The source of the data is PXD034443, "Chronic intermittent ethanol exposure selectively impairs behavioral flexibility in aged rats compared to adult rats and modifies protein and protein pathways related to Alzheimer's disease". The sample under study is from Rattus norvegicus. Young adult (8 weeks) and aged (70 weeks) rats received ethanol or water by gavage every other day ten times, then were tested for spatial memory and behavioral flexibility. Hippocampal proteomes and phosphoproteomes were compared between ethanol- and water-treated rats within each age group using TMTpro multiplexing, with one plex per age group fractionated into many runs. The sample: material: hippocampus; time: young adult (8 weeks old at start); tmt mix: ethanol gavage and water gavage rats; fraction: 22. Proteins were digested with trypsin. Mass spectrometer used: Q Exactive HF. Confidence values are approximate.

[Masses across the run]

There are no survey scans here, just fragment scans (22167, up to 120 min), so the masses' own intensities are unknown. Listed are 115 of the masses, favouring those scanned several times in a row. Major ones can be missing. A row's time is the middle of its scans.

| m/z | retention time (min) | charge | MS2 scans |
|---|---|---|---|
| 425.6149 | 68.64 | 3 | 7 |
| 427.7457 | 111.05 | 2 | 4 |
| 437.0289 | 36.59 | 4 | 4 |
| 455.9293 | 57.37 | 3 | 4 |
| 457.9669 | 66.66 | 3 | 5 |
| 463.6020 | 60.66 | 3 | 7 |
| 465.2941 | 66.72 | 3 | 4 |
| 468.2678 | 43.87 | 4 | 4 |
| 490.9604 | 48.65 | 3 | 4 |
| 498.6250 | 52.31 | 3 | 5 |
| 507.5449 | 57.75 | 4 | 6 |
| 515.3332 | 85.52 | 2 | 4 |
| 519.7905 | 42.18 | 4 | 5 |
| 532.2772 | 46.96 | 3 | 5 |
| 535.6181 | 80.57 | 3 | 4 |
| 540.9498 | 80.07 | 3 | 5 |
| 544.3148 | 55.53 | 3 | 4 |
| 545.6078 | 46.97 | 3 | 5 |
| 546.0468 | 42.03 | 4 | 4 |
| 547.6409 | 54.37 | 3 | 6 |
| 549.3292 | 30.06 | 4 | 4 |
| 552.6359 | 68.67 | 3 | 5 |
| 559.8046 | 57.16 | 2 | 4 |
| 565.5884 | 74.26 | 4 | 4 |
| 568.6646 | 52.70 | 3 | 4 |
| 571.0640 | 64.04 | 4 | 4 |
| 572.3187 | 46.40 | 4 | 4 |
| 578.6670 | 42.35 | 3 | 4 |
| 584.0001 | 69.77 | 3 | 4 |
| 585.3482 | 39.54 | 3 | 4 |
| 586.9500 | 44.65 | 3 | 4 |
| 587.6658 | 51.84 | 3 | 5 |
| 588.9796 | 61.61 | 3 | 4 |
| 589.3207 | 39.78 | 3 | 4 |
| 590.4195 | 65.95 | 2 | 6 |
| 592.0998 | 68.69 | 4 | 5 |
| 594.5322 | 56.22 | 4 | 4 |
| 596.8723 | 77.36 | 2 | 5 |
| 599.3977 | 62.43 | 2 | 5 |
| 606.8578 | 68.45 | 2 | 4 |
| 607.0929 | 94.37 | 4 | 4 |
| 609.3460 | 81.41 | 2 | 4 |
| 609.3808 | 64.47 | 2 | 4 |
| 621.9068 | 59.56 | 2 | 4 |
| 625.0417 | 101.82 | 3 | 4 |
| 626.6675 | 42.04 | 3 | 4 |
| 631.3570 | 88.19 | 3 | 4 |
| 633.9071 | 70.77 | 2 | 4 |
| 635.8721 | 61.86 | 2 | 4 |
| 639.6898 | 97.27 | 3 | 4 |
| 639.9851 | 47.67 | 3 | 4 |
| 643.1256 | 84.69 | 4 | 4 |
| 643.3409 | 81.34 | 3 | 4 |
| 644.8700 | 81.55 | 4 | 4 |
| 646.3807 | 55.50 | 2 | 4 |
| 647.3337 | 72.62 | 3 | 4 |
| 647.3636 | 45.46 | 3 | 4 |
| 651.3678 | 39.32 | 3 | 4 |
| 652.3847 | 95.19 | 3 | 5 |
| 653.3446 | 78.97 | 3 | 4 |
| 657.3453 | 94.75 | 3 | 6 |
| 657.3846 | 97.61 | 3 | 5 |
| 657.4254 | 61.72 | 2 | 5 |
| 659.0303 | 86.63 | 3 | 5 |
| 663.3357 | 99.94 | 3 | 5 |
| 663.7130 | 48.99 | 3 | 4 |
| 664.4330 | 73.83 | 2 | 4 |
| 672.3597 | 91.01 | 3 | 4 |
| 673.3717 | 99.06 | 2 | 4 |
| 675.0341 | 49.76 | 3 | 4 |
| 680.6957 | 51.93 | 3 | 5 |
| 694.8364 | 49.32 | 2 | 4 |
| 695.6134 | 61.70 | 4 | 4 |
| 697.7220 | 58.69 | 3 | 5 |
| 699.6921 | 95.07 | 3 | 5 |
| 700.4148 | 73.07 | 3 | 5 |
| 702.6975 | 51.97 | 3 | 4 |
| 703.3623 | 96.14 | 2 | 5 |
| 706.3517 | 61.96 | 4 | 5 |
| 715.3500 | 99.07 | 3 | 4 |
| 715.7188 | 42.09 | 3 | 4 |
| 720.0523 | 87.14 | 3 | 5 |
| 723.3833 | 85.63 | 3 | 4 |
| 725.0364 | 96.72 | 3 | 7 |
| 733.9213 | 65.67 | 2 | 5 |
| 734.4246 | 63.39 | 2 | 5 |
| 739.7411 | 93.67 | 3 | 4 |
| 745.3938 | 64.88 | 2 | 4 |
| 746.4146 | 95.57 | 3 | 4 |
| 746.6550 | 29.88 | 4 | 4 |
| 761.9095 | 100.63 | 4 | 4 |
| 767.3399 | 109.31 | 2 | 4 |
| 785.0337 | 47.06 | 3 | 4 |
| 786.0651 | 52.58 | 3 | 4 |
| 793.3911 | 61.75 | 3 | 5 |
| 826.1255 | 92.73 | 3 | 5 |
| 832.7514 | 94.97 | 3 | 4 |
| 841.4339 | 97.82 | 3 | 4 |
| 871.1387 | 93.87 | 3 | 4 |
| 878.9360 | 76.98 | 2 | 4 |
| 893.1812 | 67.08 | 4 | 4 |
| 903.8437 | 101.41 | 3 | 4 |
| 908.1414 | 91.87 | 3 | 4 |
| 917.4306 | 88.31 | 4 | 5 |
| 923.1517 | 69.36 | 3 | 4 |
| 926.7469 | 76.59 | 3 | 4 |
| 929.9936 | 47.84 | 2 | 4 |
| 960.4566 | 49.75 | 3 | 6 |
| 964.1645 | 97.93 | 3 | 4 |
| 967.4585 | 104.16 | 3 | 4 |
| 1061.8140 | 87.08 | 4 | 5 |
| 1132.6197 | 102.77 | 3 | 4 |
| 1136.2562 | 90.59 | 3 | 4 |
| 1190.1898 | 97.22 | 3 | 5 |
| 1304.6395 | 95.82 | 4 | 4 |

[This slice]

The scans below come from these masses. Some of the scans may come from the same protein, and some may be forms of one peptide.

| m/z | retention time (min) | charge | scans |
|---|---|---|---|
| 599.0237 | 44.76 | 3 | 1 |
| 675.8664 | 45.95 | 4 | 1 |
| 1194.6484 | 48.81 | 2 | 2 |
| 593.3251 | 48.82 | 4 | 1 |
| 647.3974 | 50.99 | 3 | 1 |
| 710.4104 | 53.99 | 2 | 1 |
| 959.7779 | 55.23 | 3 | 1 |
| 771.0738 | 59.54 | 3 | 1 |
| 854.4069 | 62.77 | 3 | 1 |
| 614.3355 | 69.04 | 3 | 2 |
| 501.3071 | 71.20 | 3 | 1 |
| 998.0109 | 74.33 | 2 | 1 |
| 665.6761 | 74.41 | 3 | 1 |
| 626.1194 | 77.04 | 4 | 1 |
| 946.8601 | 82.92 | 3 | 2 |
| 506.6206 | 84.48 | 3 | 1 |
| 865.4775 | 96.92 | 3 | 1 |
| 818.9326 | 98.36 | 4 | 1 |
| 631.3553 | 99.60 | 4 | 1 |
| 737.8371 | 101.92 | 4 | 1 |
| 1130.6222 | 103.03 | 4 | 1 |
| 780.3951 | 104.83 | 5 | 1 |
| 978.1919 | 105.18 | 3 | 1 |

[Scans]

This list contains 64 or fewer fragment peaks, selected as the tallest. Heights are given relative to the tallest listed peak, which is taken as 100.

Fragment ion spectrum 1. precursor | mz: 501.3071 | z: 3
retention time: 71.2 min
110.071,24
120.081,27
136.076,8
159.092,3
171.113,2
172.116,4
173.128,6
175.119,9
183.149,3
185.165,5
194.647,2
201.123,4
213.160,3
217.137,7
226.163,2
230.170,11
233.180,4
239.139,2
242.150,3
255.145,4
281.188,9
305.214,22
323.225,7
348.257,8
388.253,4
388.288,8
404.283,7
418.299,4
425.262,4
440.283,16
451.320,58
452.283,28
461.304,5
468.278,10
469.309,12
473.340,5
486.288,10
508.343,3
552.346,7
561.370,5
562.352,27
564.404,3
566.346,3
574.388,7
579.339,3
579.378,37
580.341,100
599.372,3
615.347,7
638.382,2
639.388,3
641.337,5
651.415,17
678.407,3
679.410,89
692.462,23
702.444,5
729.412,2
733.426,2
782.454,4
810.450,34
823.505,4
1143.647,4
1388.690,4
Labelled peaks: y1 +K(tmtpro) (451.320) | y1 2+ (226.163) | y2 +Q (579.378) | y3 +I (692.462) | y4 +M (823.505) | b1 +(tmtpro)-F (452.283) | b2 +Q (580.341) | b3 +V (679.410) | b4 +M (810.450) | y2-H2O (561.370) | y2-NH3 (562.352) | a2 (552.346) | a3 (651.415) | a4 (782.454) | IQ internal (242.150) | imm. F (120.081) | tag ion (305.214)
Sequence: (tmtpro)-FQVMIQK(tmtpro)
ID confidence: very high

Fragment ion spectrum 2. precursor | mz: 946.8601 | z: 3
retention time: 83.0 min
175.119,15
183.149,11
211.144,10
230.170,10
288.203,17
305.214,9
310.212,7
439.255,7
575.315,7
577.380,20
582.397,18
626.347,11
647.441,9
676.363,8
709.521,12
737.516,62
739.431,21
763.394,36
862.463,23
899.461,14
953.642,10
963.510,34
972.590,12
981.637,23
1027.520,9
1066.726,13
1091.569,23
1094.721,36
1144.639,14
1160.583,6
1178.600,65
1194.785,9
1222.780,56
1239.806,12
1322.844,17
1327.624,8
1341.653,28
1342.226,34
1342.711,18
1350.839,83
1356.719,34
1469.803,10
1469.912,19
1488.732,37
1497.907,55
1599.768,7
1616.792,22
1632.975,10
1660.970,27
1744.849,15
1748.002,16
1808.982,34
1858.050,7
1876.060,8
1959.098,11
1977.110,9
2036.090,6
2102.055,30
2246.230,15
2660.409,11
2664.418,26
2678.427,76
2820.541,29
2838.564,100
Labelled peaks: y1 +R (175.119) | y2 +L (288.203) | y5 +ASE (575.315) | y6 +T (676.363) | y7 +S (763.394) | y8 +V (862.463) | y9 +T (963.510) | y10 +Q (1091.569) | y11 +S (1178.600) | y12 +Y (1341.653) | y13 +F (1488.732) | y14 +Q (1616.792) | y15 +Q (1744.849) | y18 +PFL (2102.055) | b1 +(tmtpro)-K(tmtpro) (737.516) | b3 +PF (981.637) | b4 +L (1094.721) | b5 +Q (1222.780) | b6 +Q (1350.839) | b7 +F (1497.907) | b8 +Y (1660.970) | b9 +S (1748.002) | b10 +Q (1876.060) | b11 +T (1977.110) | y11-H2O (1160.583) | y14-NH3 (1599.768) | b10-H2O (1858.050) | b11-H2O (1959.098) | b14-H2O (2246.230) | a1 (709.521) | a3 (953.642) | a4 (1066.726) | a5 (1194.785) | a6 (1322.844) | a7 (1469.912) | a8 (1632.975) | precursor (2838.564) | tag ion (305.214)
Sequence: (tmtpro)-K(tmtpro)PFLQQFYSQTVSTASELR
ID confidence: very high

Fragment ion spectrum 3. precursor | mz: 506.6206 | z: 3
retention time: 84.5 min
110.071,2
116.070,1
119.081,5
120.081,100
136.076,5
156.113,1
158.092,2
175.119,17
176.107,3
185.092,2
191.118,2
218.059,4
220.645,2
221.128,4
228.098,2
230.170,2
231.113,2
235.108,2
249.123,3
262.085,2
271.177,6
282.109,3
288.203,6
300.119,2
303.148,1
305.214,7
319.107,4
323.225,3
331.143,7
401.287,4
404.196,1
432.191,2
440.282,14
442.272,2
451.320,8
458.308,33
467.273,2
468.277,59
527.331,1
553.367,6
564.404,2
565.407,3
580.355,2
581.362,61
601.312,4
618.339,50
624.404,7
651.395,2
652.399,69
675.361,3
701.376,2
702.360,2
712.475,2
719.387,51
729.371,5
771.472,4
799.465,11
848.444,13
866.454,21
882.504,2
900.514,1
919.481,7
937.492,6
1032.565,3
Labelled peaks: y1 +R (175.119) | y2 +I (288.203) | y3 +L (401.287) | y4 +G (458.308) | y5 +C(cam) (618.339) | y6 +T (719.387) | y7 +F (866.454) | y8 +A (937.492) | b1 +(tmtpro)-Y (468.277) | b2 +L (581.362) | b3 +A (652.399) | b4 +F (799.465) | b5 +T (900.514) | y1-NH3 (158.092) | y2-NH3 (271.177) | y5-NH3 (601.312) | y6-H2O (701.376) | y6-NH3 (702.360) | y7-H2O (848.444) | y8-H2O (919.481) | y9-H2O (1032.565) | b5-H2O (882.504) | a1 (440.282) | a2 (553.367) | a3 (624.404) | a4 (771.472) | C(cam)G internal (218.059) | FT-CO internal (221.128) | FT-H2O internal (231.113) | FT internal (249.123) | TC(cam) internal (262.085) | TC(cam)G internal (319.107) | C(cam)GL internal (331.143) | TC(cam)GL internal (432.191) | imm. F (120.081) | imm. Y (136.076) | tag ion (305.214)
Sequence: (tmtpro)-YLAFTC(cam)GLIR
ID confidence: very high

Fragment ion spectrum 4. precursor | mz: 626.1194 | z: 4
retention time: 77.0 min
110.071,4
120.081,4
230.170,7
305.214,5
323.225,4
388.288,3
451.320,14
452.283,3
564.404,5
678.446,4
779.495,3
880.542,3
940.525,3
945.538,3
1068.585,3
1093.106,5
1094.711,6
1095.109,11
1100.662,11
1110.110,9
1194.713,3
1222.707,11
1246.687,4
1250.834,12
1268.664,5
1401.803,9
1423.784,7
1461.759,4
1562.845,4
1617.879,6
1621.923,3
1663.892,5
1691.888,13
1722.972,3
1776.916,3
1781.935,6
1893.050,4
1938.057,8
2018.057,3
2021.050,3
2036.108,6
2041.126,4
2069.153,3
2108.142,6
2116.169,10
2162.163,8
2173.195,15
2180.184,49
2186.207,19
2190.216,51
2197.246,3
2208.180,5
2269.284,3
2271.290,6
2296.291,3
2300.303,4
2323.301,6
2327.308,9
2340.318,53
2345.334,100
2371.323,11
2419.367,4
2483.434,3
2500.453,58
Labelled peaks: y1 +K(tmtpro) (451.320) | y2 +L (564.404) | y3 +N (678.446) | y4 +T (779.495) | y5 +T (880.542) | y12 (1617.879) | b1 +(tmtpro)-F (452.283) | b7 (1423.784) | b9 +VV (1621.923) | b10 +T (1722.972) | b12 +TN (1938.057) | imm. F (120.081) | tag ion (305.214)
Sequence: (tmtpro)-FK(tmtpro)GPFTDVVTTNLK(tmtpro), carrying a sodium ion in place of a proton (+21.982 Da) at an undetermined site
ID confidence: low

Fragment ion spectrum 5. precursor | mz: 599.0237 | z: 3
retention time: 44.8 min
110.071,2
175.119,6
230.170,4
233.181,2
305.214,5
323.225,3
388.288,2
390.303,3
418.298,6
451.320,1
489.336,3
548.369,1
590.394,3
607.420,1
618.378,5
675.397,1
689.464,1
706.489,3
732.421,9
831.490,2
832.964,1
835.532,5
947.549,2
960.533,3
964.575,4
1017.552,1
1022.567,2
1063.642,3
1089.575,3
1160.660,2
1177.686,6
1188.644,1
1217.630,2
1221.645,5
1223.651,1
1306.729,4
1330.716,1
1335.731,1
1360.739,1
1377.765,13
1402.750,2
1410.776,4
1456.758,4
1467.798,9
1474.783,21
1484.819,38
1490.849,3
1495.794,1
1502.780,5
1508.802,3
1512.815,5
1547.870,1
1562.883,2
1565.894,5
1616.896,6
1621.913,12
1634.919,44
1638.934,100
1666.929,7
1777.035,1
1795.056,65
Labelled peaks: y1 +R (175.119) | y2 +K(tmtpro) (607.420) | y3 +V (706.489) | y4 +E (835.532) | y5 +E (964.575) | y6 +V (1063.642) | y7 +N (1177.686) | y8 +E (1306.729) | y9 +A (1377.765) | b1 +(tmtpro)-I (418.298) | b2 +A (489.336) | b3 +E (618.378) | b4 +N (732.421) | b5 +V (831.490) | b6 +E (960.533) | b7 +E (1089.575) | b8 +V (1188.644) | y3-NH3 (689.464) | y5-NH3 (947.549) | y7-NH3 (1160.660) | y9-NH3 (1360.739) | a1 (390.303) | precursor (1795.056) | tag ion (305.214)
Sequence: (tmtpro)-IAENVEEVK(tmtpro)R
ID confidence: very high

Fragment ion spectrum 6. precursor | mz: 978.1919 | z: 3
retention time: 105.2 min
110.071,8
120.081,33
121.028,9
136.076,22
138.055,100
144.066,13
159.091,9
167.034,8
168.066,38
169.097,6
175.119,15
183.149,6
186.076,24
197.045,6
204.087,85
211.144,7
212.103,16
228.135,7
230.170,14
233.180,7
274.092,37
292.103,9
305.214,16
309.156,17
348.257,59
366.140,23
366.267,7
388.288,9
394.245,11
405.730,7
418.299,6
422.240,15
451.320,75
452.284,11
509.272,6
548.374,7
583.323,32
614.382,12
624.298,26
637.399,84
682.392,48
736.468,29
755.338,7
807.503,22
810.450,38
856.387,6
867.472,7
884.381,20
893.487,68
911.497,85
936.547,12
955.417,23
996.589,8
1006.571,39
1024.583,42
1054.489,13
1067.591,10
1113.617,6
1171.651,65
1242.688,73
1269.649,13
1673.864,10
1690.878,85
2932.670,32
Labelled peaks: y1 +K(tmtpro) (451.320) | y2 +W (637.399) | y3 +V (736.468) | y4 +A (807.503) | y5 +E (936.547) | y6 +M (1067.591) | y8 +SD (1269.649) | y12 (1690.878) | b1 +(tmtpro)-F (452.284) | b2 +M (583.323) | b3 +V (682.392) | b4 +Q (810.450) | b5 +T (911.497) | b6 +I (1024.583) | b7 +F (1171.651) | b8 +A (1242.688) | y12-NH3 (1673.864) | b5-H2O (893.487) | b6-H2O (1006.571) | a6 (996.589) | AP internal (169.097) | PN internal (212.103) | VQ internal (228.135) | PPN internal (309.156) | PPNI internal (422.240) | PPNIS internal (509.272) | PPNISD internal (624.298) | imm. F (120.081) | imm. W (159.091) | tag ion (305.214)
Sequence: (tmtpro)-FMVQTIFAPPNISDMEAVWK(tmtpro)
ID confidence: very high

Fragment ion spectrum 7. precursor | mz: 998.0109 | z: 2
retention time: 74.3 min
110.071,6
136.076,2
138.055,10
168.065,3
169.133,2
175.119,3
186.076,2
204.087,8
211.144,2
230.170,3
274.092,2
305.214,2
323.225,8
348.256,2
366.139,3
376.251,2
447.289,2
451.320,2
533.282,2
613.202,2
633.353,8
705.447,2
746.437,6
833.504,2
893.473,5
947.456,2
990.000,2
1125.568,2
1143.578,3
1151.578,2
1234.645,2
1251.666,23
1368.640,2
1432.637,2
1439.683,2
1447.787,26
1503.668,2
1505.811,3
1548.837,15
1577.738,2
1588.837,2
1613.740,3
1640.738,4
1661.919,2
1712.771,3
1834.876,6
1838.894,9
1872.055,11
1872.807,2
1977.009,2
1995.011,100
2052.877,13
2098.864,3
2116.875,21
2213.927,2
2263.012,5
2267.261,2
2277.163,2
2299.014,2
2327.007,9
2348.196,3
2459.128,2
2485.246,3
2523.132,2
Labelled peaks: y1 +R (175.119) | b4 (705.447) | b5 +Q (833.504) | precursor (1995.011) | tag ion (305.214)
Sequence: (tmtpro)-SSLLQAIEEC(cam)QQER
ID confidence: low

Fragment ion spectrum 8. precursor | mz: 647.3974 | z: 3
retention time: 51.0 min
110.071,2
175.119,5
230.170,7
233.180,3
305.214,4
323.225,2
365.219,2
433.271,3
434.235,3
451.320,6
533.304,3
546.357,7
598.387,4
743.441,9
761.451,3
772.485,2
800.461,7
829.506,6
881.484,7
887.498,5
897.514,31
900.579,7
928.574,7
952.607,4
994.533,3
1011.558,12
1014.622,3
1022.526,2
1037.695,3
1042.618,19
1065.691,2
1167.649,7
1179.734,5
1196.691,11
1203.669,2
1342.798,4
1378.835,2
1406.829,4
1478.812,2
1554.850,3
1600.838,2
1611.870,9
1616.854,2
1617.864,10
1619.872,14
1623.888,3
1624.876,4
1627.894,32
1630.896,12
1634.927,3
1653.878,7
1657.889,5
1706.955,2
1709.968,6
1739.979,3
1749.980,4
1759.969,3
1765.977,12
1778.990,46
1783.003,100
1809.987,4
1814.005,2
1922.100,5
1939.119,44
Labelled peaks: y1 +K(tmtpro) (451.320) | y2 +F (598.387) | y3 +Y (761.451) | y7 (1203.669) | b3 +(tmtpro)-K(tmtpro)QS (952.607) | b4 +I (1065.691) | b5 +N (1179.734) | b6 +Y (1342.798) | y3-H2O (743.441) | a4 (1037.695) | tag ion (305.214)
Sequence: (tmtpro)-K(tmtpro)QSINYFK(tmtpro)
ID confidence: high

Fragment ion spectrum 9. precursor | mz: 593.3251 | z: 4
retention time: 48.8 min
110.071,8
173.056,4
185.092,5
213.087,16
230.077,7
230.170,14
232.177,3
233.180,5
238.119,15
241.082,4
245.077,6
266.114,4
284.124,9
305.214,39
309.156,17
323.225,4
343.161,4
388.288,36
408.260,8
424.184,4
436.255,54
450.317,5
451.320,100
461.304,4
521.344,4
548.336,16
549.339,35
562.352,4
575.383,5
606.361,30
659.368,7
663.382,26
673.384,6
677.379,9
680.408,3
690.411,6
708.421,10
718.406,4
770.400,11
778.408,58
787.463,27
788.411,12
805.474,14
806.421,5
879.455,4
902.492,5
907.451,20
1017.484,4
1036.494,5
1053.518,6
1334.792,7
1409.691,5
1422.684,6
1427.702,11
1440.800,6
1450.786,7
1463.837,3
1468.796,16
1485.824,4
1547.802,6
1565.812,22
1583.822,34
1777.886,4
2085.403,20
Labelled peaks: y1 +K(tmtpro) (451.320) | y4 +DAA (708.421) | y5 +P (805.474) | y6 +D(-h2o) (902.492) | y7 +K(tmtpro) (1334.792) | y8 +E (1463.837) | b1 +(tmtpro)-M (436.255) | b2 +L (549.339) | b3 +G (606.361) | b4 +G (663.382) | b5 +D (778.408) | b6 +E (907.451) | b7 +E (1036.494) | b8 +K(tmtpro) (1468.796) | b9 +D(-h2o) (1565.812) | b11 +PD (1777.886) | y3-H2O (575.383) | y4-H2O (690.411) | y5-H2O (787.463) | b8-H2O (1450.786) | b9-H2O (1547.802) | a1 (408.260) | a2 (521.344) | a6 (879.455) | a8 (1440.800) | GD internal (173.056) | PD-CO internal (185.092) | PD internal (213.087) | GGD internal (230.077) | DE internal (245.077) | PDA internal (284.124) | LGGD internal (343.161) | EK(tmtpro) internal (562.352) | EK(tmtpro)D(-h2o) internal (659.368) | EEK(tmtpro)D(-h2o) internal (788.411) | DEEK(tmtpro) internal (806.421) | tag ion (305.214)
Sequence: (tmtpro)-MLGGDEEK(tmtpro)D(-h2o)PDAAK(tmtpro)
ID confidence: moderate
Next best: (tmtpro)-MLGGDEEK(tmtpro)DPD(-h2o)AAK(tmtpro) - very low
Too few site-determining ions to place the modification firmly.

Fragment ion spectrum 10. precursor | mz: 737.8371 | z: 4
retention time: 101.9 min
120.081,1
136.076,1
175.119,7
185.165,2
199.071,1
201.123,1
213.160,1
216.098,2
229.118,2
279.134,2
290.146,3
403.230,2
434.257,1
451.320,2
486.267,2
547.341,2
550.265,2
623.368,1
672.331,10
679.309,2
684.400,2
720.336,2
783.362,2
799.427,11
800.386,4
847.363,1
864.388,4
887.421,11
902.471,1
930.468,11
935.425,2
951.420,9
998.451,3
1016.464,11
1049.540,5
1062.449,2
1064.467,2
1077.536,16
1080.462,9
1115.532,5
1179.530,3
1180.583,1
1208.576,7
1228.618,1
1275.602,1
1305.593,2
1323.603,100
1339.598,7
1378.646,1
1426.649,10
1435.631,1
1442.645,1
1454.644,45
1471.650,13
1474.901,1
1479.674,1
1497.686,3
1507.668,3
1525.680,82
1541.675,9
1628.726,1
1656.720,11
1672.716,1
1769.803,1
Labelled peaks: y1 +R (175.119) | y2 +D (290.146) | y3 +I (403.230) | y4 +M(ox) (550.265) | y5 +E (679.309) | y7 +QG (864.388) | y8 +S (951.420) | y9 +E (1080.462) | y10 +V (1179.530) | b1 +(tmtpro)-E (434.257) | b2 +L (547.341) | b3 +H (684.400) | b4 +D (799.427) | b5 +M (930.468) | b6 +F (1077.536) | b7 +M (1208.576) | b8 +D (1323.603) | b9 +M (1454.644) | b10 +A (1525.680) | b11 +M (1656.720) | b12 +L (1769.803) | y4-CH4SO (486.267) | y6-CH4SO (672.331) | y7-CH4SO (800.386) | y7-NH3 (847.363) | y8-CH4SO (887.421) | y9-CH4SO (1016.464) | y9-H2O (1062.449) | y10-CH4SO (1115.532) | y11-CH4SO (1228.618) | b8-H2O (1305.593) | b10-H2O (1507.668) | a5 (902.471) | a6 (1049.540) | a7 (1180.583) | a9 (1426.649) | a10 (1497.686) | a11 (1628.726) | LV-CO internal (185.165) | VE-CO internal (201.123) | LV internal (213.160) | SQ internal (216.098) | VE internal (229.118) | imm. F (120.081)
Sequence: (tmtpro)-ELHDMFMDMAMLVESQGEM(ox)IDR
ID confidence: very high

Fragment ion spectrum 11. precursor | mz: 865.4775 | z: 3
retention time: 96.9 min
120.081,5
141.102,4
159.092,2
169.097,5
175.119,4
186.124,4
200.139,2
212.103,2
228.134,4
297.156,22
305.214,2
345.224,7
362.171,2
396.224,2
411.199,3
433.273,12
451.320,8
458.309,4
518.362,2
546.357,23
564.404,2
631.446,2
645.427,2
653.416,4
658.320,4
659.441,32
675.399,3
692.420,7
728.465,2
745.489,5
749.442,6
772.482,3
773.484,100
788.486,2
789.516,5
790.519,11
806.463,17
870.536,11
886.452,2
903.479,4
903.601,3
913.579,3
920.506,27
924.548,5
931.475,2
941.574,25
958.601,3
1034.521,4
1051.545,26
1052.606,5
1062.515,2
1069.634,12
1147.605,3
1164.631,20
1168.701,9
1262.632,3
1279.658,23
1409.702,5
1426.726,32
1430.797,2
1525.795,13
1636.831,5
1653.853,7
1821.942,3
Labelled peaks: y1 +R (175.119) | y3 +GL (345.224) | y4 +L (458.309) | y6 +PH (692.420) | y7 +G (749.442) | y8 +G (806.463) | y9 +N (920.506) | y10 +M (1051.545) | y11 +L (1164.631) | y12 +D (1279.658) | y13 +F (1426.726) | y14 +V (1525.795) | y15 +Q (1653.853) | y17 +PA (1821.942) | b1 +(tmtpro)-Q (433.273) | b2 +L (546.357) | b3 +L (659.441) | b4 +N (773.484) | b5 +P (870.536) | b6 +A (941.574) | b7 +Q (1069.634) | b8 +V (1168.701) | b10 +FD (1430.797) | y6-NH3 (675.399) | y9-NH3 (903.479) | y10-NH3 (1034.521) | y11-NH3 (1147.605) | y12-NH3 (1262.632) | y13-NH3 (1409.702) | y15-NH3 (1636.831) | b6-NH3 (924.548) | b7-NH3 (1052.606) | a2 (518.362) | a3 (631.446) | a4 (745.489) | a6 (913.579) | PA-CO internal (141.102) | PA internal (169.097) | LN-CO internal (200.139) | NP internal (212.103) | LN internal (228.134) | PAQ internal (297.156) | VFD internal (362.171) | LNPA internal (396.224) | NPAQ internal (411.199) | PAQVFD internal (658.320) | imm. F (120.081) | tag ion (305.214)
Sequence: (tmtpro)-QLLNPAQVFDLMNGGPHLGLR
ID confidence: very high

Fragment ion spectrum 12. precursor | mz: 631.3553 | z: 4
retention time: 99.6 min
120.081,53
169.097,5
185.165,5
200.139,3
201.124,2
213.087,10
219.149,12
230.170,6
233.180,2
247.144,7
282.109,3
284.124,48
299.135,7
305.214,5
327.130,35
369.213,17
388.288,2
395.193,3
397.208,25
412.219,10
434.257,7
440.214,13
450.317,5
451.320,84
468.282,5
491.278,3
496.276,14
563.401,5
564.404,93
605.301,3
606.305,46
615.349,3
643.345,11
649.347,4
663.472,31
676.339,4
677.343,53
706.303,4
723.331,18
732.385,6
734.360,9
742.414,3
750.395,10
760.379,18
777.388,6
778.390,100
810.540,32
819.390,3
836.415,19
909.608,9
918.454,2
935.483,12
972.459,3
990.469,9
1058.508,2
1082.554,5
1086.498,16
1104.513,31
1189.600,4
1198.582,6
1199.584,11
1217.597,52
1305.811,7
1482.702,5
Labelled peaks: y1 +K(tmtpro) (451.320) | y2 +L (564.404) | y3 +V (663.472) | y4 +F (810.540) | y5 +V (909.608) | y9 (1305.811) | b1 +(tmtpro)-E (434.257) | b2 +G (491.278) | b3 +D (606.305) | b4 +A (677.343) | b5 +T (778.390) | b7 +PD (990.469) | b8 +N (1104.513) | b9 +I (1217.597) | b5-H2O (760.379) | b7-H2O (972.459) | b8-H2O (1086.498) | b9-H2O (1199.584) | b12-H2O (1482.702) | a4 (649.347) | a5 (750.395) | a9 (1189.600) | PA internal (169.097) | PD internal (213.087) | VF-CO internal (219.149) | VF internal (247.144) | PAD internal (284.124) | PDN internal (327.130) | IPAD internal (397.208) | PDNI internal (440.214) | PADIV internal (496.276) | PADIVF internal (643.345) | imm. F (120.081) | tag ion (305.214)
Sequence: (tmtpro)-EGDATPDNIPADIVFVLK(tmtpro)
ID confidence: very high

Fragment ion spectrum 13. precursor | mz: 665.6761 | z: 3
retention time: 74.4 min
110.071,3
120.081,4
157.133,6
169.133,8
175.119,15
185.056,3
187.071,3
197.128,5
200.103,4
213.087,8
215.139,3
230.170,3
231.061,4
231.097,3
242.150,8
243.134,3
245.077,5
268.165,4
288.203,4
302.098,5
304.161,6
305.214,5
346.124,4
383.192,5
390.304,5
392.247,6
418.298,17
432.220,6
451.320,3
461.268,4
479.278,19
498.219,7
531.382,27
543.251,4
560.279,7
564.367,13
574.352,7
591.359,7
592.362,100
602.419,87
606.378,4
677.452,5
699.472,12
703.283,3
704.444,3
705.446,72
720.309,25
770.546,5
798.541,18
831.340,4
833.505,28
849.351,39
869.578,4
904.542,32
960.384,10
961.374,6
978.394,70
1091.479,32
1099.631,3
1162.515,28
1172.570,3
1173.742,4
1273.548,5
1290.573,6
Labelled peaks: y1 +R (175.119) | y2 +E (304.161) | y3 +Q (432.220) | y4 +Q (560.279) | y5 +C(cam) (720.309) | y6 +E (849.351) | y7 +E (978.394) | y8 +I (1091.479) | y9 +A (1162.515) | y10 +Q (1290.573) | b1 +(tmtpro)-S (392.247) | b2 +S (479.278) | b3 +L (592.362) | b4 +L (705.446) | b5 +Q (833.505) | b6 +A (904.542) | y4-NH3 (543.251) | y5-NH3 (703.283) | y6-H2O (831.340) | y7-H2O (960.384) | y7-NH3 (961.374) | y10-NH3 (1273.548) | b2-H2O (461.268) | b3-H2O (574.352) | a3 (564.367) | a4 (677.452) | QA internal (200.103) | IE-CO internal (215.139) | LQ internal (242.150) | IE internal (243.134) | tag ion (305.214)
Sequence: (tmtpro)-SSLLQAIEEC(cam)QQER
ID confidence: very high

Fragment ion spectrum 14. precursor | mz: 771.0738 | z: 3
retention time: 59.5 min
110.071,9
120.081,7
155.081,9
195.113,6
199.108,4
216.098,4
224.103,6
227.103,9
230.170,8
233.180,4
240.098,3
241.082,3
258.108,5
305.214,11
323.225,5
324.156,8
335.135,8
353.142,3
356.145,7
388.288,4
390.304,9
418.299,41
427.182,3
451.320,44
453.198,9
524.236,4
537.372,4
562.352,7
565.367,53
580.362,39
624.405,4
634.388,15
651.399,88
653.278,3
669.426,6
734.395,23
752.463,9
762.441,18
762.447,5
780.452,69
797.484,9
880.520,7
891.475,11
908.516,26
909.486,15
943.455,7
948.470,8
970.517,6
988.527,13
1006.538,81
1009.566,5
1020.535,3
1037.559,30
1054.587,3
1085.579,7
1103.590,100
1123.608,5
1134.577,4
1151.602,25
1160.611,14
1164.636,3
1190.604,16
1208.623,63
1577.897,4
Labelled peaks: y1 +K(tmtpro) (451.320) | y2 +E (580.362) | y3 +A (651.399) | y5 +EE (909.486) | y6 +P (1006.538) | y7 +P (1103.590) | y8 +G (1160.611) | b1 +(tmtpro)-L (418.299) | b2 +F (565.367) | b4 +SQ (780.452) | b5 +Q (908.516) | b6 +E (1037.559) | b7 +N (1151.602) | b8 +G (1208.623) | y2-H2O (562.352) | y6-H2O (988.527) | y7-H2O (1085.579) | b3-H2O (634.388) | b4-H2O (762.447) | b6-NH3 (1020.535) | b7-NH3 (1134.577) | b8-H2O (1190.604) | a1 (390.304) | a2 (537.372) | a3 (624.405) | a4 (752.463) | a5 (880.520) | a6 (1009.566) | a7 (1123.608) | GP internal (155.081) | PP internal (195.113) | PE-CO internal (199.108) | SQ internal (216.098) | PE internal (227.103) | QE-H2O internal (240.098) | QE internal (258.108) | PPE internal (324.156) | PEE internal (356.145) | PEEA internal (427.182) | PPEE internal (453.198) | PPEEA internal (524.236) | PPEEAE internal (653.278) | imm. F (120.081) | tag ion (305.214)
Sequence: (tmtpro)-LFSQQENGPPEEAEK(tmtpro)
ID confidence: very high

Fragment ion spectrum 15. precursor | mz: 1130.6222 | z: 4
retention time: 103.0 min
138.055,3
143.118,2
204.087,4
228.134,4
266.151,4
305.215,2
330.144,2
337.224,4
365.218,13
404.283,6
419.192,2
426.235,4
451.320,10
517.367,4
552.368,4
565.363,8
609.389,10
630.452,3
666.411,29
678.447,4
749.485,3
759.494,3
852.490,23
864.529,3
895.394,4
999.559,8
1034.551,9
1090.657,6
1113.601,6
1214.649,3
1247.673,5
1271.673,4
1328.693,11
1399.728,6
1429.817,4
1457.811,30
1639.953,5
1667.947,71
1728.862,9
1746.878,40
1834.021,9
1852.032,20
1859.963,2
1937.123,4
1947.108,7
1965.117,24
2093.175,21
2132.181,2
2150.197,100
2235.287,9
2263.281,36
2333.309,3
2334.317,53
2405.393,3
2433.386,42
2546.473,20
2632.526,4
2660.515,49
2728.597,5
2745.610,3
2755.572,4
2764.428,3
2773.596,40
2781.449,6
Labelled peaks: y1 +K(tmtpro) (451.320) | y2 +T (552.368) | y3 +G (609.389) | y4 +G (666.411) | y5 +W (852.490) | y6 +F (999.559) | y7 +N (1113.601) | y8 +T (1214.649) | y9 +G (1271.673) | y10 +G (1328.693) | y11 +A (1399.728) | y14 +PSY (1746.878) | y15 +I (1859.963) | b1 +(tmtpro)-V (404.283) | b2 +L (517.367) | b3 +L (630.452) | b4 +E (759.494) | b6 +C(cam)D (1034.551) | b8 +GR (1247.673) | b10 +PI (1457.811) | b12 +PL (1667.947) | b14 +PS (1852.032) | b15 +L (1965.117) | b16 +Q (2093.175) | b17 +G (2150.197) | b18 +I (2263.281) | b19 +A (2334.317) | b20 +V (2433.386) | b21 +L (2546.473) | b22 +N (2660.515) | b23 +I (2773.596) | y14-H2O (1728.862) | b14-H2O (1834.021) | b15-H2O (1947.108) | b17-H2O (2132.181) | b23-H2O (2755.572) | a10 (1429.817) | a12 (1639.953) | a15 (1937.123) | a18 (2235.287) | a20 (2405.393) | a22 (2632.526) | a23 (2745.610) | LN internal (228.134) | PSYA internal (419.192) | PSLQ internal (426.235) | tag ion (305.215)
Sequence: (tmtpro)-VLLEC(cam)DGRPIPLPSLQGIAVLNIPSYAGGTNFWGGTK(tmtpro)
ID confidence: very high

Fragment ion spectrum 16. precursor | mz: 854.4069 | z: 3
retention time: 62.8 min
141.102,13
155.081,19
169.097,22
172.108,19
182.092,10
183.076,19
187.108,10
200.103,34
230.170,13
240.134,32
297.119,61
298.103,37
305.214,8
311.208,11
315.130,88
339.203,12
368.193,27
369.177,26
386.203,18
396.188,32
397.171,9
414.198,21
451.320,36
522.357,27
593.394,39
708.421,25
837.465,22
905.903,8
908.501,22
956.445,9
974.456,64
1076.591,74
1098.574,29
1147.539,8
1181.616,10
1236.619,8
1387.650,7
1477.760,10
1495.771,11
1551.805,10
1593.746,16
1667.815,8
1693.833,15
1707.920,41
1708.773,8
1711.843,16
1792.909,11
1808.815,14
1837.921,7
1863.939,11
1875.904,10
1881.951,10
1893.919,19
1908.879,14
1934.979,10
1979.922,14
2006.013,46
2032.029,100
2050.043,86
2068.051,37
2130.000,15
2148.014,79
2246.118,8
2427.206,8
Labelled peaks: none
Sequence: not identified

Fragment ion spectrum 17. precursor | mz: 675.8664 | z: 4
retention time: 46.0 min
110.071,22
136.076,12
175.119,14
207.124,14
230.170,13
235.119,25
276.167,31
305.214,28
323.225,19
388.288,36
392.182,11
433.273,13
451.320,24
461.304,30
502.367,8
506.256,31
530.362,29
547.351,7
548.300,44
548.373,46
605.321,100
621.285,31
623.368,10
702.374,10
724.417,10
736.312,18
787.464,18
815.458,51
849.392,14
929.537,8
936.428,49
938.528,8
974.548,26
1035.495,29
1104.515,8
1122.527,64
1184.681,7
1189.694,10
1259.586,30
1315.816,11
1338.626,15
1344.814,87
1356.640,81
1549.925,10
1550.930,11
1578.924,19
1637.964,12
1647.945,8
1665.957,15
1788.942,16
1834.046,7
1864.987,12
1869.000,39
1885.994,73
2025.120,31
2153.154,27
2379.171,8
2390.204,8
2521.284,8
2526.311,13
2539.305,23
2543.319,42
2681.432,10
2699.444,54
Labelled peaks: y1 +R (175.119) | y2 +T (276.167) | y4 +TE (506.256) | y5 +D (621.285) | y6 +N(deam) (736.312) | y7 +L (849.392) | y8 +S (936.428) | y9 +V (1035.495) | y10 +S (1122.527) | y11 +H (1259.586) | y12 +P (1356.640) | y13 +K(tmtpro) (1788.942) | y14 +P (1885.994) | y17 +GPL (2153.154) | b1 +(tmtpro)-Q (433.273) | b2 +D (548.300) | b3 +G (605.321) | b4 +P (702.374) | b5 +L (815.458) | b7 +PK(tmtpro) (1344.814) | b9 +PH (1578.924) | b10 +S (1665.957) | y10-H2O (1104.515) | y12-H2O (1338.626) | b10-H2O (1647.945) | b12-H2O (1834.046) | a5 (787.464) | a9 (1550.930) | a10 (1637.964) | PH-CO internal (207.124) | PH internal (235.119) | PK(tmtpro)-CO internal (502.367) | PK(tmtpro) internal (530.362) | imm. H (110.071) | tag ion (305.214)
Sequence: (tmtpro)-QDGPLPK(tmtpro)PHSVSLN(deam)DTETR
ID confidence: very high

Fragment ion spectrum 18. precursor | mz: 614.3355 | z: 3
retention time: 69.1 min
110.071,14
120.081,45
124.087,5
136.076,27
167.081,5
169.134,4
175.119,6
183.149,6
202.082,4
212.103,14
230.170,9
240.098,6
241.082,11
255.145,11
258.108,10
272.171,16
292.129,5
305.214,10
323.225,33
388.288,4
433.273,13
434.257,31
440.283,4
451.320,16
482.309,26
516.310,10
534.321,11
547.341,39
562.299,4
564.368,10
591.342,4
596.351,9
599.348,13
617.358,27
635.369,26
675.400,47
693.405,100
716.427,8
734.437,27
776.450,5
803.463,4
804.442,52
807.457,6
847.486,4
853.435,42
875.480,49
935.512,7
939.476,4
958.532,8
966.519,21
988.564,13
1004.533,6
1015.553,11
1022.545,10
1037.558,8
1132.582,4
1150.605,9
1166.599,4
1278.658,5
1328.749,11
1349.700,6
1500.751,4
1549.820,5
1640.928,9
Labelled peaks: y1 +R (175.119) | y2 +P (272.171) | y4 +PL (482.309) | y5 +N (596.351) | y6 +P (693.405) | y7 +C(cam) (853.435) | y8 +L (966.519) | y9 +A (1037.558) | y10 +E (1166.599) | b1 +(tmtpro)-E (434.257) | b2 +L (547.341) | b3 +Q (675.400) | b4 +E (804.442) | b5 +A (875.480) | b6 +L (988.564) | y2-NH3 (255.145) | a4 (776.450) | a5 (847.486) | PN internal (212.103) | QE-H2O internal (240.098) | QE internal (258.108) | tag ion (305.214)
Sequence: (tmtpro)-ELQEALC(cam)PNPLPR
ID confidence: very high

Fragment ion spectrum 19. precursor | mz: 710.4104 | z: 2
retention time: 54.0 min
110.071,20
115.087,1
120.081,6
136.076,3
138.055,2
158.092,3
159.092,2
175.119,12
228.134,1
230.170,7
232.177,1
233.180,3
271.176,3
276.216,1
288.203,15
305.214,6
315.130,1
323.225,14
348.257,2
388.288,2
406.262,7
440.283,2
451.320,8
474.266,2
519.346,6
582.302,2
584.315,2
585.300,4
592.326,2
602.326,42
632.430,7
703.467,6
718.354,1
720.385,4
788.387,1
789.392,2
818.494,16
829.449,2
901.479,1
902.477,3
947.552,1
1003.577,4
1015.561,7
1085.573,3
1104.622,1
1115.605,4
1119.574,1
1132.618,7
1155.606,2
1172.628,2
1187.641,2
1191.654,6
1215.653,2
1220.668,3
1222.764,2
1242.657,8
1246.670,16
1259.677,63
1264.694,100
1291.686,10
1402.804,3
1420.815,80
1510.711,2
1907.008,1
Labelled peaks: y1 +R (175.119) | y2 +I (288.203) | y4 +GE (474.266) | y5 +Q (602.326) | y7 +AD (788.387) | y8 +L (901.479) | b1 +(tmtpro)-T (406.262) | b2 +L (519.346) | b3 +L (632.430) | b4 +A (703.467) | b5 +D (818.494) | b7 +QG (1003.577) | b8 +E (1132.618) | y1-NH3 (158.092) | y2-NH3 (271.176) | y5-H2O (584.315) | y5-NH3 (585.300) | a8 (1104.622) | ADQ internal (315.130) | tag ion (305.214)
Sequence: (tmtpro)-TLLADQGEIR
ID confidence: very high

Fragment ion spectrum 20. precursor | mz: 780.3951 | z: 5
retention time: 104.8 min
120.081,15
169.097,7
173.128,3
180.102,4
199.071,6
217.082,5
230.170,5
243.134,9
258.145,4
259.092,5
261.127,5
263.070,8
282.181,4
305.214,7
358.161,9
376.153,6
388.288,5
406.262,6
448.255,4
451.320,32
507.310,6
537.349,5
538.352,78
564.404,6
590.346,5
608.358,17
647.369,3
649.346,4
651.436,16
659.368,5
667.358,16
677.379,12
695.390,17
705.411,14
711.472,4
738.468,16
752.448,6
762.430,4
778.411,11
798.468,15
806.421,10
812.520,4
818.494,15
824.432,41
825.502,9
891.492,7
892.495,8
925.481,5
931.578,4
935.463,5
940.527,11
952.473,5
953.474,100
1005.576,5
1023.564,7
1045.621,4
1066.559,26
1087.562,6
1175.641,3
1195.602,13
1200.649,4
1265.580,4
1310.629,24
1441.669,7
Labelled peaks: y1 +K(tmtpro) (451.320) | y2 +S (538.352) | y3 +I (651.436) | y4 +S (738.468) | y5 +S (825.502) | y6 +D (940.527) | y7 +M(ox) (1087.562) | y8 +I (1200.649) | b1 +(tmtpro)-T (406.262) | b2 +T (507.310) | b3 +T (608.358) | b4 +S (695.390) | b5 +E (824.432) | b6 +E (953.474) | b7 +L (1066.559) | b8 +E (1195.602) | b9 +D (1310.629) | b10 +M (1441.669) | y7-CH4SO (1023.564) | b3-H2O (590.346) | b4-H2O (677.379) | b5-H2O (806.421) | b6-H2O (935.463) | a6 (925.481) | PA internal (169.097) | SE-H2O internal (199.071) | SE internal (217.082) | EL internal (243.134) | SGI internal (258.145) | EE internal (259.092) | IM(ox) internal (261.127) | M(ox)D internal (263.070) | PAI internal (282.181) | LED internal (358.161) | IM(ox)D internal (376.153) | imm. F (120.081) | tag ion (305.214)
Sequence: (tmtpro)-TTTSEELEDMLESGNPAIFASGIIM(ox)DSSISK(tmtpro)
ID confidence: very high
Probable co-eluting peptide: (tmtpro)-VNEMIIGGGMAFTFLK(tmtpro) [z=3] - y2 (564.404) | b3 (647.369) | y3 (711.472) | b4 (778.411) | y4 (812.520) | b5 (891.492) | b9 (1175.641)

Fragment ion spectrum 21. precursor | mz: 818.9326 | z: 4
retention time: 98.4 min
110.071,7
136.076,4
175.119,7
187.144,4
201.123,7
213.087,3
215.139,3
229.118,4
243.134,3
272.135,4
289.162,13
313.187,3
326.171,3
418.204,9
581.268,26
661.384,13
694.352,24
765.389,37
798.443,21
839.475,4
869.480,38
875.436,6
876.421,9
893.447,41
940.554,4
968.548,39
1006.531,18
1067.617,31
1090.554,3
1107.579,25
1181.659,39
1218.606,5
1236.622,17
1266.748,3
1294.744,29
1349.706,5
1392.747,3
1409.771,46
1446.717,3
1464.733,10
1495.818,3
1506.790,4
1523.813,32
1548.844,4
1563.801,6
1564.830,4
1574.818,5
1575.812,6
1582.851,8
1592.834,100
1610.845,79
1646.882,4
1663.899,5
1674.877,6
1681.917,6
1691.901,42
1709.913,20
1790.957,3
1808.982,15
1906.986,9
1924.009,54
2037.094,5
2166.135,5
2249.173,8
Labelled peaks: y1 +R (175.119) | y2 +N (289.162) | y3 +E (418.204) | y4 +Y (581.268) | y5 +L (694.352) | y6 +A (765.389) | y7 +Q (893.447) | y8 +L (1006.531) | y9 +T (1107.579) | y10 +E (1236.622) | y11 +L (1349.706) | y12 +D (1464.733) | y13 +V (1563.801) | b3 +(tmtpro)-DIQ (661.384) | b4 +H (798.443) | b5 +A (869.480) | b6 +V (968.548) | b7 +V (1067.617) | b8 +N (1181.659) | b9 +L (1294.744) | b10 +D (1409.771) | b11 +N (1523.813) | b12 +S (1610.845) | b13 +V (1709.913) | b14 +V (1808.982) | b15 +D (1924.009) | b16 +L (2037.094) | b17 +E (2166.135) | y2-NH3 (272.135) | y7-H2O (875.436) | y7-NH3 (876.421) | y9-NH3 (1090.554) | y10-H2O (1218.606) | y12-H2O (1446.717) | b10-NH3 (1392.747) | b11-NH3 (1506.790) | b12-H2O (1592.834) | b13-H2O (1691.901) | b14-H2O (1790.957) | b15-NH3 (1906.986) | b18-H2O (2249.173) | a6 (940.554) | a9 (1266.748) | a11 (1495.818) | a12 (1582.851) | a13 (1681.917) | TL-CO internal (187.144) | LD-CO internal (201.123) | TL internal (215.139) | LD internal (229.118) | LE internal (243.134) | VVN internal (313.187) | imm. H (110.071) | imm. Y (136.076)
Sequence: (tmtpro)-DIQHAVVNLDNSVVDLETLQALYENR
ID confidence: very high

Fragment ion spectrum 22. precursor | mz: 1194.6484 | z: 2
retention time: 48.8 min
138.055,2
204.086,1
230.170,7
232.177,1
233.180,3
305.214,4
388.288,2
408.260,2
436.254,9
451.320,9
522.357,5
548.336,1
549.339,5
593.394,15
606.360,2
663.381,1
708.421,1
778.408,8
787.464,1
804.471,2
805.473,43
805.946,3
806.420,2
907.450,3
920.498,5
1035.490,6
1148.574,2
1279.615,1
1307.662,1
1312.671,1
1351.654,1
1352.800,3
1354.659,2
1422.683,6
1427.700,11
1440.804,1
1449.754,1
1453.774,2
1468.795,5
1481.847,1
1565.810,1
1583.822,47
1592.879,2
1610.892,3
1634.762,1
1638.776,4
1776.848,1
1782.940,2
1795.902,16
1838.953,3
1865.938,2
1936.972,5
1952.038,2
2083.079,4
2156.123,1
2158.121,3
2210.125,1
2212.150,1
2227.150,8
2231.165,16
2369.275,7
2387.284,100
Labelled peaks: y1 +K(tmtpro) (451.320) | y2 +A (522.357) | y3 +A (593.394) | y4 +D (708.421) | y5 +P (805.473) | y6 +D (920.498) | y7 +K(tmtpro) (1352.800) | y8 +E (1481.847) | y9 +E (1610.892) | y9 2+ (805.946) | y11 +GD (1782.940) | b1 +(tmtpro)-M (436.254) | b2 +L (549.339) | b3 +G (606.360) | b4 +G (663.381) | b5 +D (778.408) | b6 +E (907.450) | b8 +EK(tmtpro) (1468.795) | b9 +D (1583.822) | b11 +PD (1795.902) | y5-H2O (787.464) | y9-H2O (1592.879) | b9-H2O (1565.810) | a1 (408.260) | a8 (1440.804) | K(tmtpro)D internal (548.336) | DEEK(tmtpro) internal (806.420) | tag ion (305.214)
Sequence: (tmtpro)-MLGGDEEK(tmtpro)DPDAAK(tmtpro)
ID confidence: very high

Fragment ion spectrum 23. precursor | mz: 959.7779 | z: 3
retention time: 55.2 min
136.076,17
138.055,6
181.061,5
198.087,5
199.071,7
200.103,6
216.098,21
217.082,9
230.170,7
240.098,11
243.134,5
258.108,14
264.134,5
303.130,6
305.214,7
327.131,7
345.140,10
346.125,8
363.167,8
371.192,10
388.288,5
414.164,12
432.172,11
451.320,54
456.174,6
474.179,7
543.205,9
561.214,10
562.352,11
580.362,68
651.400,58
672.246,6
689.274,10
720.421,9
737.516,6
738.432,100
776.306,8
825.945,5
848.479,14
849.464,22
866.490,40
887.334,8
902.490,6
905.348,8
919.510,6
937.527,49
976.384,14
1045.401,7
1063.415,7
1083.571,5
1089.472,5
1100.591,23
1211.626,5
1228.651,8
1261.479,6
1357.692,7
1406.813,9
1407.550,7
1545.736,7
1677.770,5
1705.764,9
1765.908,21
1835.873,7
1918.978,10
Labelled peaks: y1 +K(tmtpro) (451.320) | y2 +E (580.362) | y3 +A (651.400) | y4 +S (738.432) | y5 +Q (866.490) | y6 +A (937.527) | y7 +Y (1100.591) | y8 +Q (1228.651) | y9 +E (1357.692) | b2 +SQ (216.098) | b3 +S (303.130) | b4 +E (432.172) | b5 +E (561.214) | b6 +Q (689.274) | b7 +S (776.306) | b8 +E (905.348) | b9 +A (976.384) | b10 +S (1063.415) | b13 +SEQ (1407.550) | y2-H2O (562.352) | y4-H2O (720.421) | y5-H2O (848.479) | y5-NH3 (849.464) | y6-H2O (919.510) | y7-NH3 (1083.571) | y8-NH3 (1211.626) | b2-H2O (198.087) | b2-NH3 (199.071) | b4-H2O (414.164) | b5-H2O (543.205) | b6-NH3 (672.246) | b8-H2O (887.334) | b10-H2O (1045.401) | b12-H2O (1261.479) | AQ internal (200.103) | SE internal (217.082) | EQ-H2O internal (240.098) | LE internal (243.134) | EQ internal (258.108) | QSE-H2O internal (327.131) | QSE internal (345.140) | SEE internal (346.125) | QYA internal (363.167) | EQL internal (371.192) | QSEE internal (474.179) | imm. Y (136.076) | tag ion (305.214)
Sequence: SQSEEQSEASSEQLEQYAQSAEK(tmtpro)
ID confidence: very high

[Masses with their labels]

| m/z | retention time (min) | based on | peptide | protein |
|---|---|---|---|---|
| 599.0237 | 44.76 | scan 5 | (tmtpro)-IAENVEEVK(tmtpro)R | Stx1a |
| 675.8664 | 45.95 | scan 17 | (tmtpro)-QDGPLPK(tmtpro)PHSVSLN(deam)DTETR | Vapa |
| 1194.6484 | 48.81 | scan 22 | (tmtpro)-MLGGDEEK(tmtpro)DPDAAK(tmtpro) | Cplx1 |
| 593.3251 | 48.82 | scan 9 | (tmtpro)-MLGGDEEK(tmtpro)D(-h2o)PDAAK(tmtpro) (site uncertain) | Cplx1 |
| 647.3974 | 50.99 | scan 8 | (tmtpro)-K(tmtpro)QSINYFK(tmtpro) | Vps50 |
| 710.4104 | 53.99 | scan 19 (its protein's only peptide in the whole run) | (tmtpro)-TLLADQGEIR | Mta2 (rests on one peptide) |
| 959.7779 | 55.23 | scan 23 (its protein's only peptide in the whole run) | SQSEEQSEASSEQLEQYAQSAEK(tmtpro) | Fam169a (rests on one peptide) |
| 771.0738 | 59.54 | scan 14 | (tmtpro)-LFSQQENGPPEEAEK(tmtpro) | Fmn2 |
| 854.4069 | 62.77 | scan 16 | unassigned | - |
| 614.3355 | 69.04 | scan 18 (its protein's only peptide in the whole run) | (tmtpro)-ELQEALC(cam)PNPLPR | Hap1 (rests on one peptide) |
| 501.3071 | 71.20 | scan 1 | (tmtpro)-FQVMIQK(tmtpro) | Trappc6b |
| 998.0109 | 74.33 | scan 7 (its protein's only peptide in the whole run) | (tmtpro)-SSLLQAIEEC(cam)QQER (uncertain) | Trim46, if the peptide is right (rests on one peptide) |
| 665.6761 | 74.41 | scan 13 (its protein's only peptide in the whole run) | (tmtpro)-SSLLQAIEEC(cam)QQER | Trim46 (rests on one peptide) |
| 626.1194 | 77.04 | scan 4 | (tmtpro)-FK(tmtpro)GPFTDVVTTNLK(tmtpro) and a sodium ion in place of a proton (+21.982 Da), position not fixed by the fragments (only a guess) | Vapa, if the peptide is right |
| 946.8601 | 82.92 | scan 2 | (tmtpro)-K(tmtpro)PFLQQFYSQTVSTASELR | Vps50 |
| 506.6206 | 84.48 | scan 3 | (tmtpro)-YLAFTC(cam)GLIR | Trappc6b |
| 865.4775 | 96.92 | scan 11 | (tmtpro)-QLLNPAQVFDLMNGGPHLGLR | Dgkd |
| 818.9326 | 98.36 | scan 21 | (tmtpro)-DIQHAVVNLDNSVVDLETLQALYENR | Fmn2 |
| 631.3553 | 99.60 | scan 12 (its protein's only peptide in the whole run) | (tmtpro)-EGDATPDNIPADIVFVLK(tmtpro) | Dnajb5 (rests on one peptide) |
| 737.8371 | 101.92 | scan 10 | (tmtpro)-ELHDMFMDMAMLVESQGEM(ox)IDR | Stx1a |
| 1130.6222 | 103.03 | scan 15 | (tmtpro)-VLLEC(cam)DGRPIPLPSLQGIAVLNIPSYAGGTNFWGGTK(tmtpro) | Dgkd |
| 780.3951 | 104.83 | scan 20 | (tmtpro)-TTTSEELEDMLESGNPAIFASGIIM(ox)DSSISK(tmtpro) | Stx1a |
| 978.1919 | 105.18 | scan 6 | (tmtpro)-FMVQTIFAPPNISDMEAVWK(tmtpro) | Vapa |

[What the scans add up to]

- Scans 1 and 3: 2 peptides of Trafficking protein particle complex subunit 6B (Trappc6b, D3ZES2). These scans cover residues 118-127 and 151-157 of its 158 residues.
- Scans 2 and 8: 2 peptides of Syndetin (Vps50, F1LSG8). These scans cover residues 443-450 and 759-777 of its 964 residues.
- Scans 5, 10 and 20: 3 peptides of Syntaxin-1A (Stx1a, P32851). These scans cover residues 47-56, 159-189 and 211-232 of its 288 residues.
- Scans 6 and 17: 2 peptides of Vesicle-associated membrane protein-associated protein A (Vapa, Q9Z270). These scans cover residues 95-114 and 155-173 of its 249 residues. Scan 4 may belong here too.
- Scans 11 and 15: 2 peptides of Diacylglycerol kinase (Dgkd, A0ABK0M875). These scans cover residues 410-430 and 889-925 of its 1286 residues.
- Scans 14 and 21: 2 peptides of Formin 2 (Fmn2, A0A8I6AUE2). These scans cover residues 530-544 and 1251-1276 of its 1592 residues.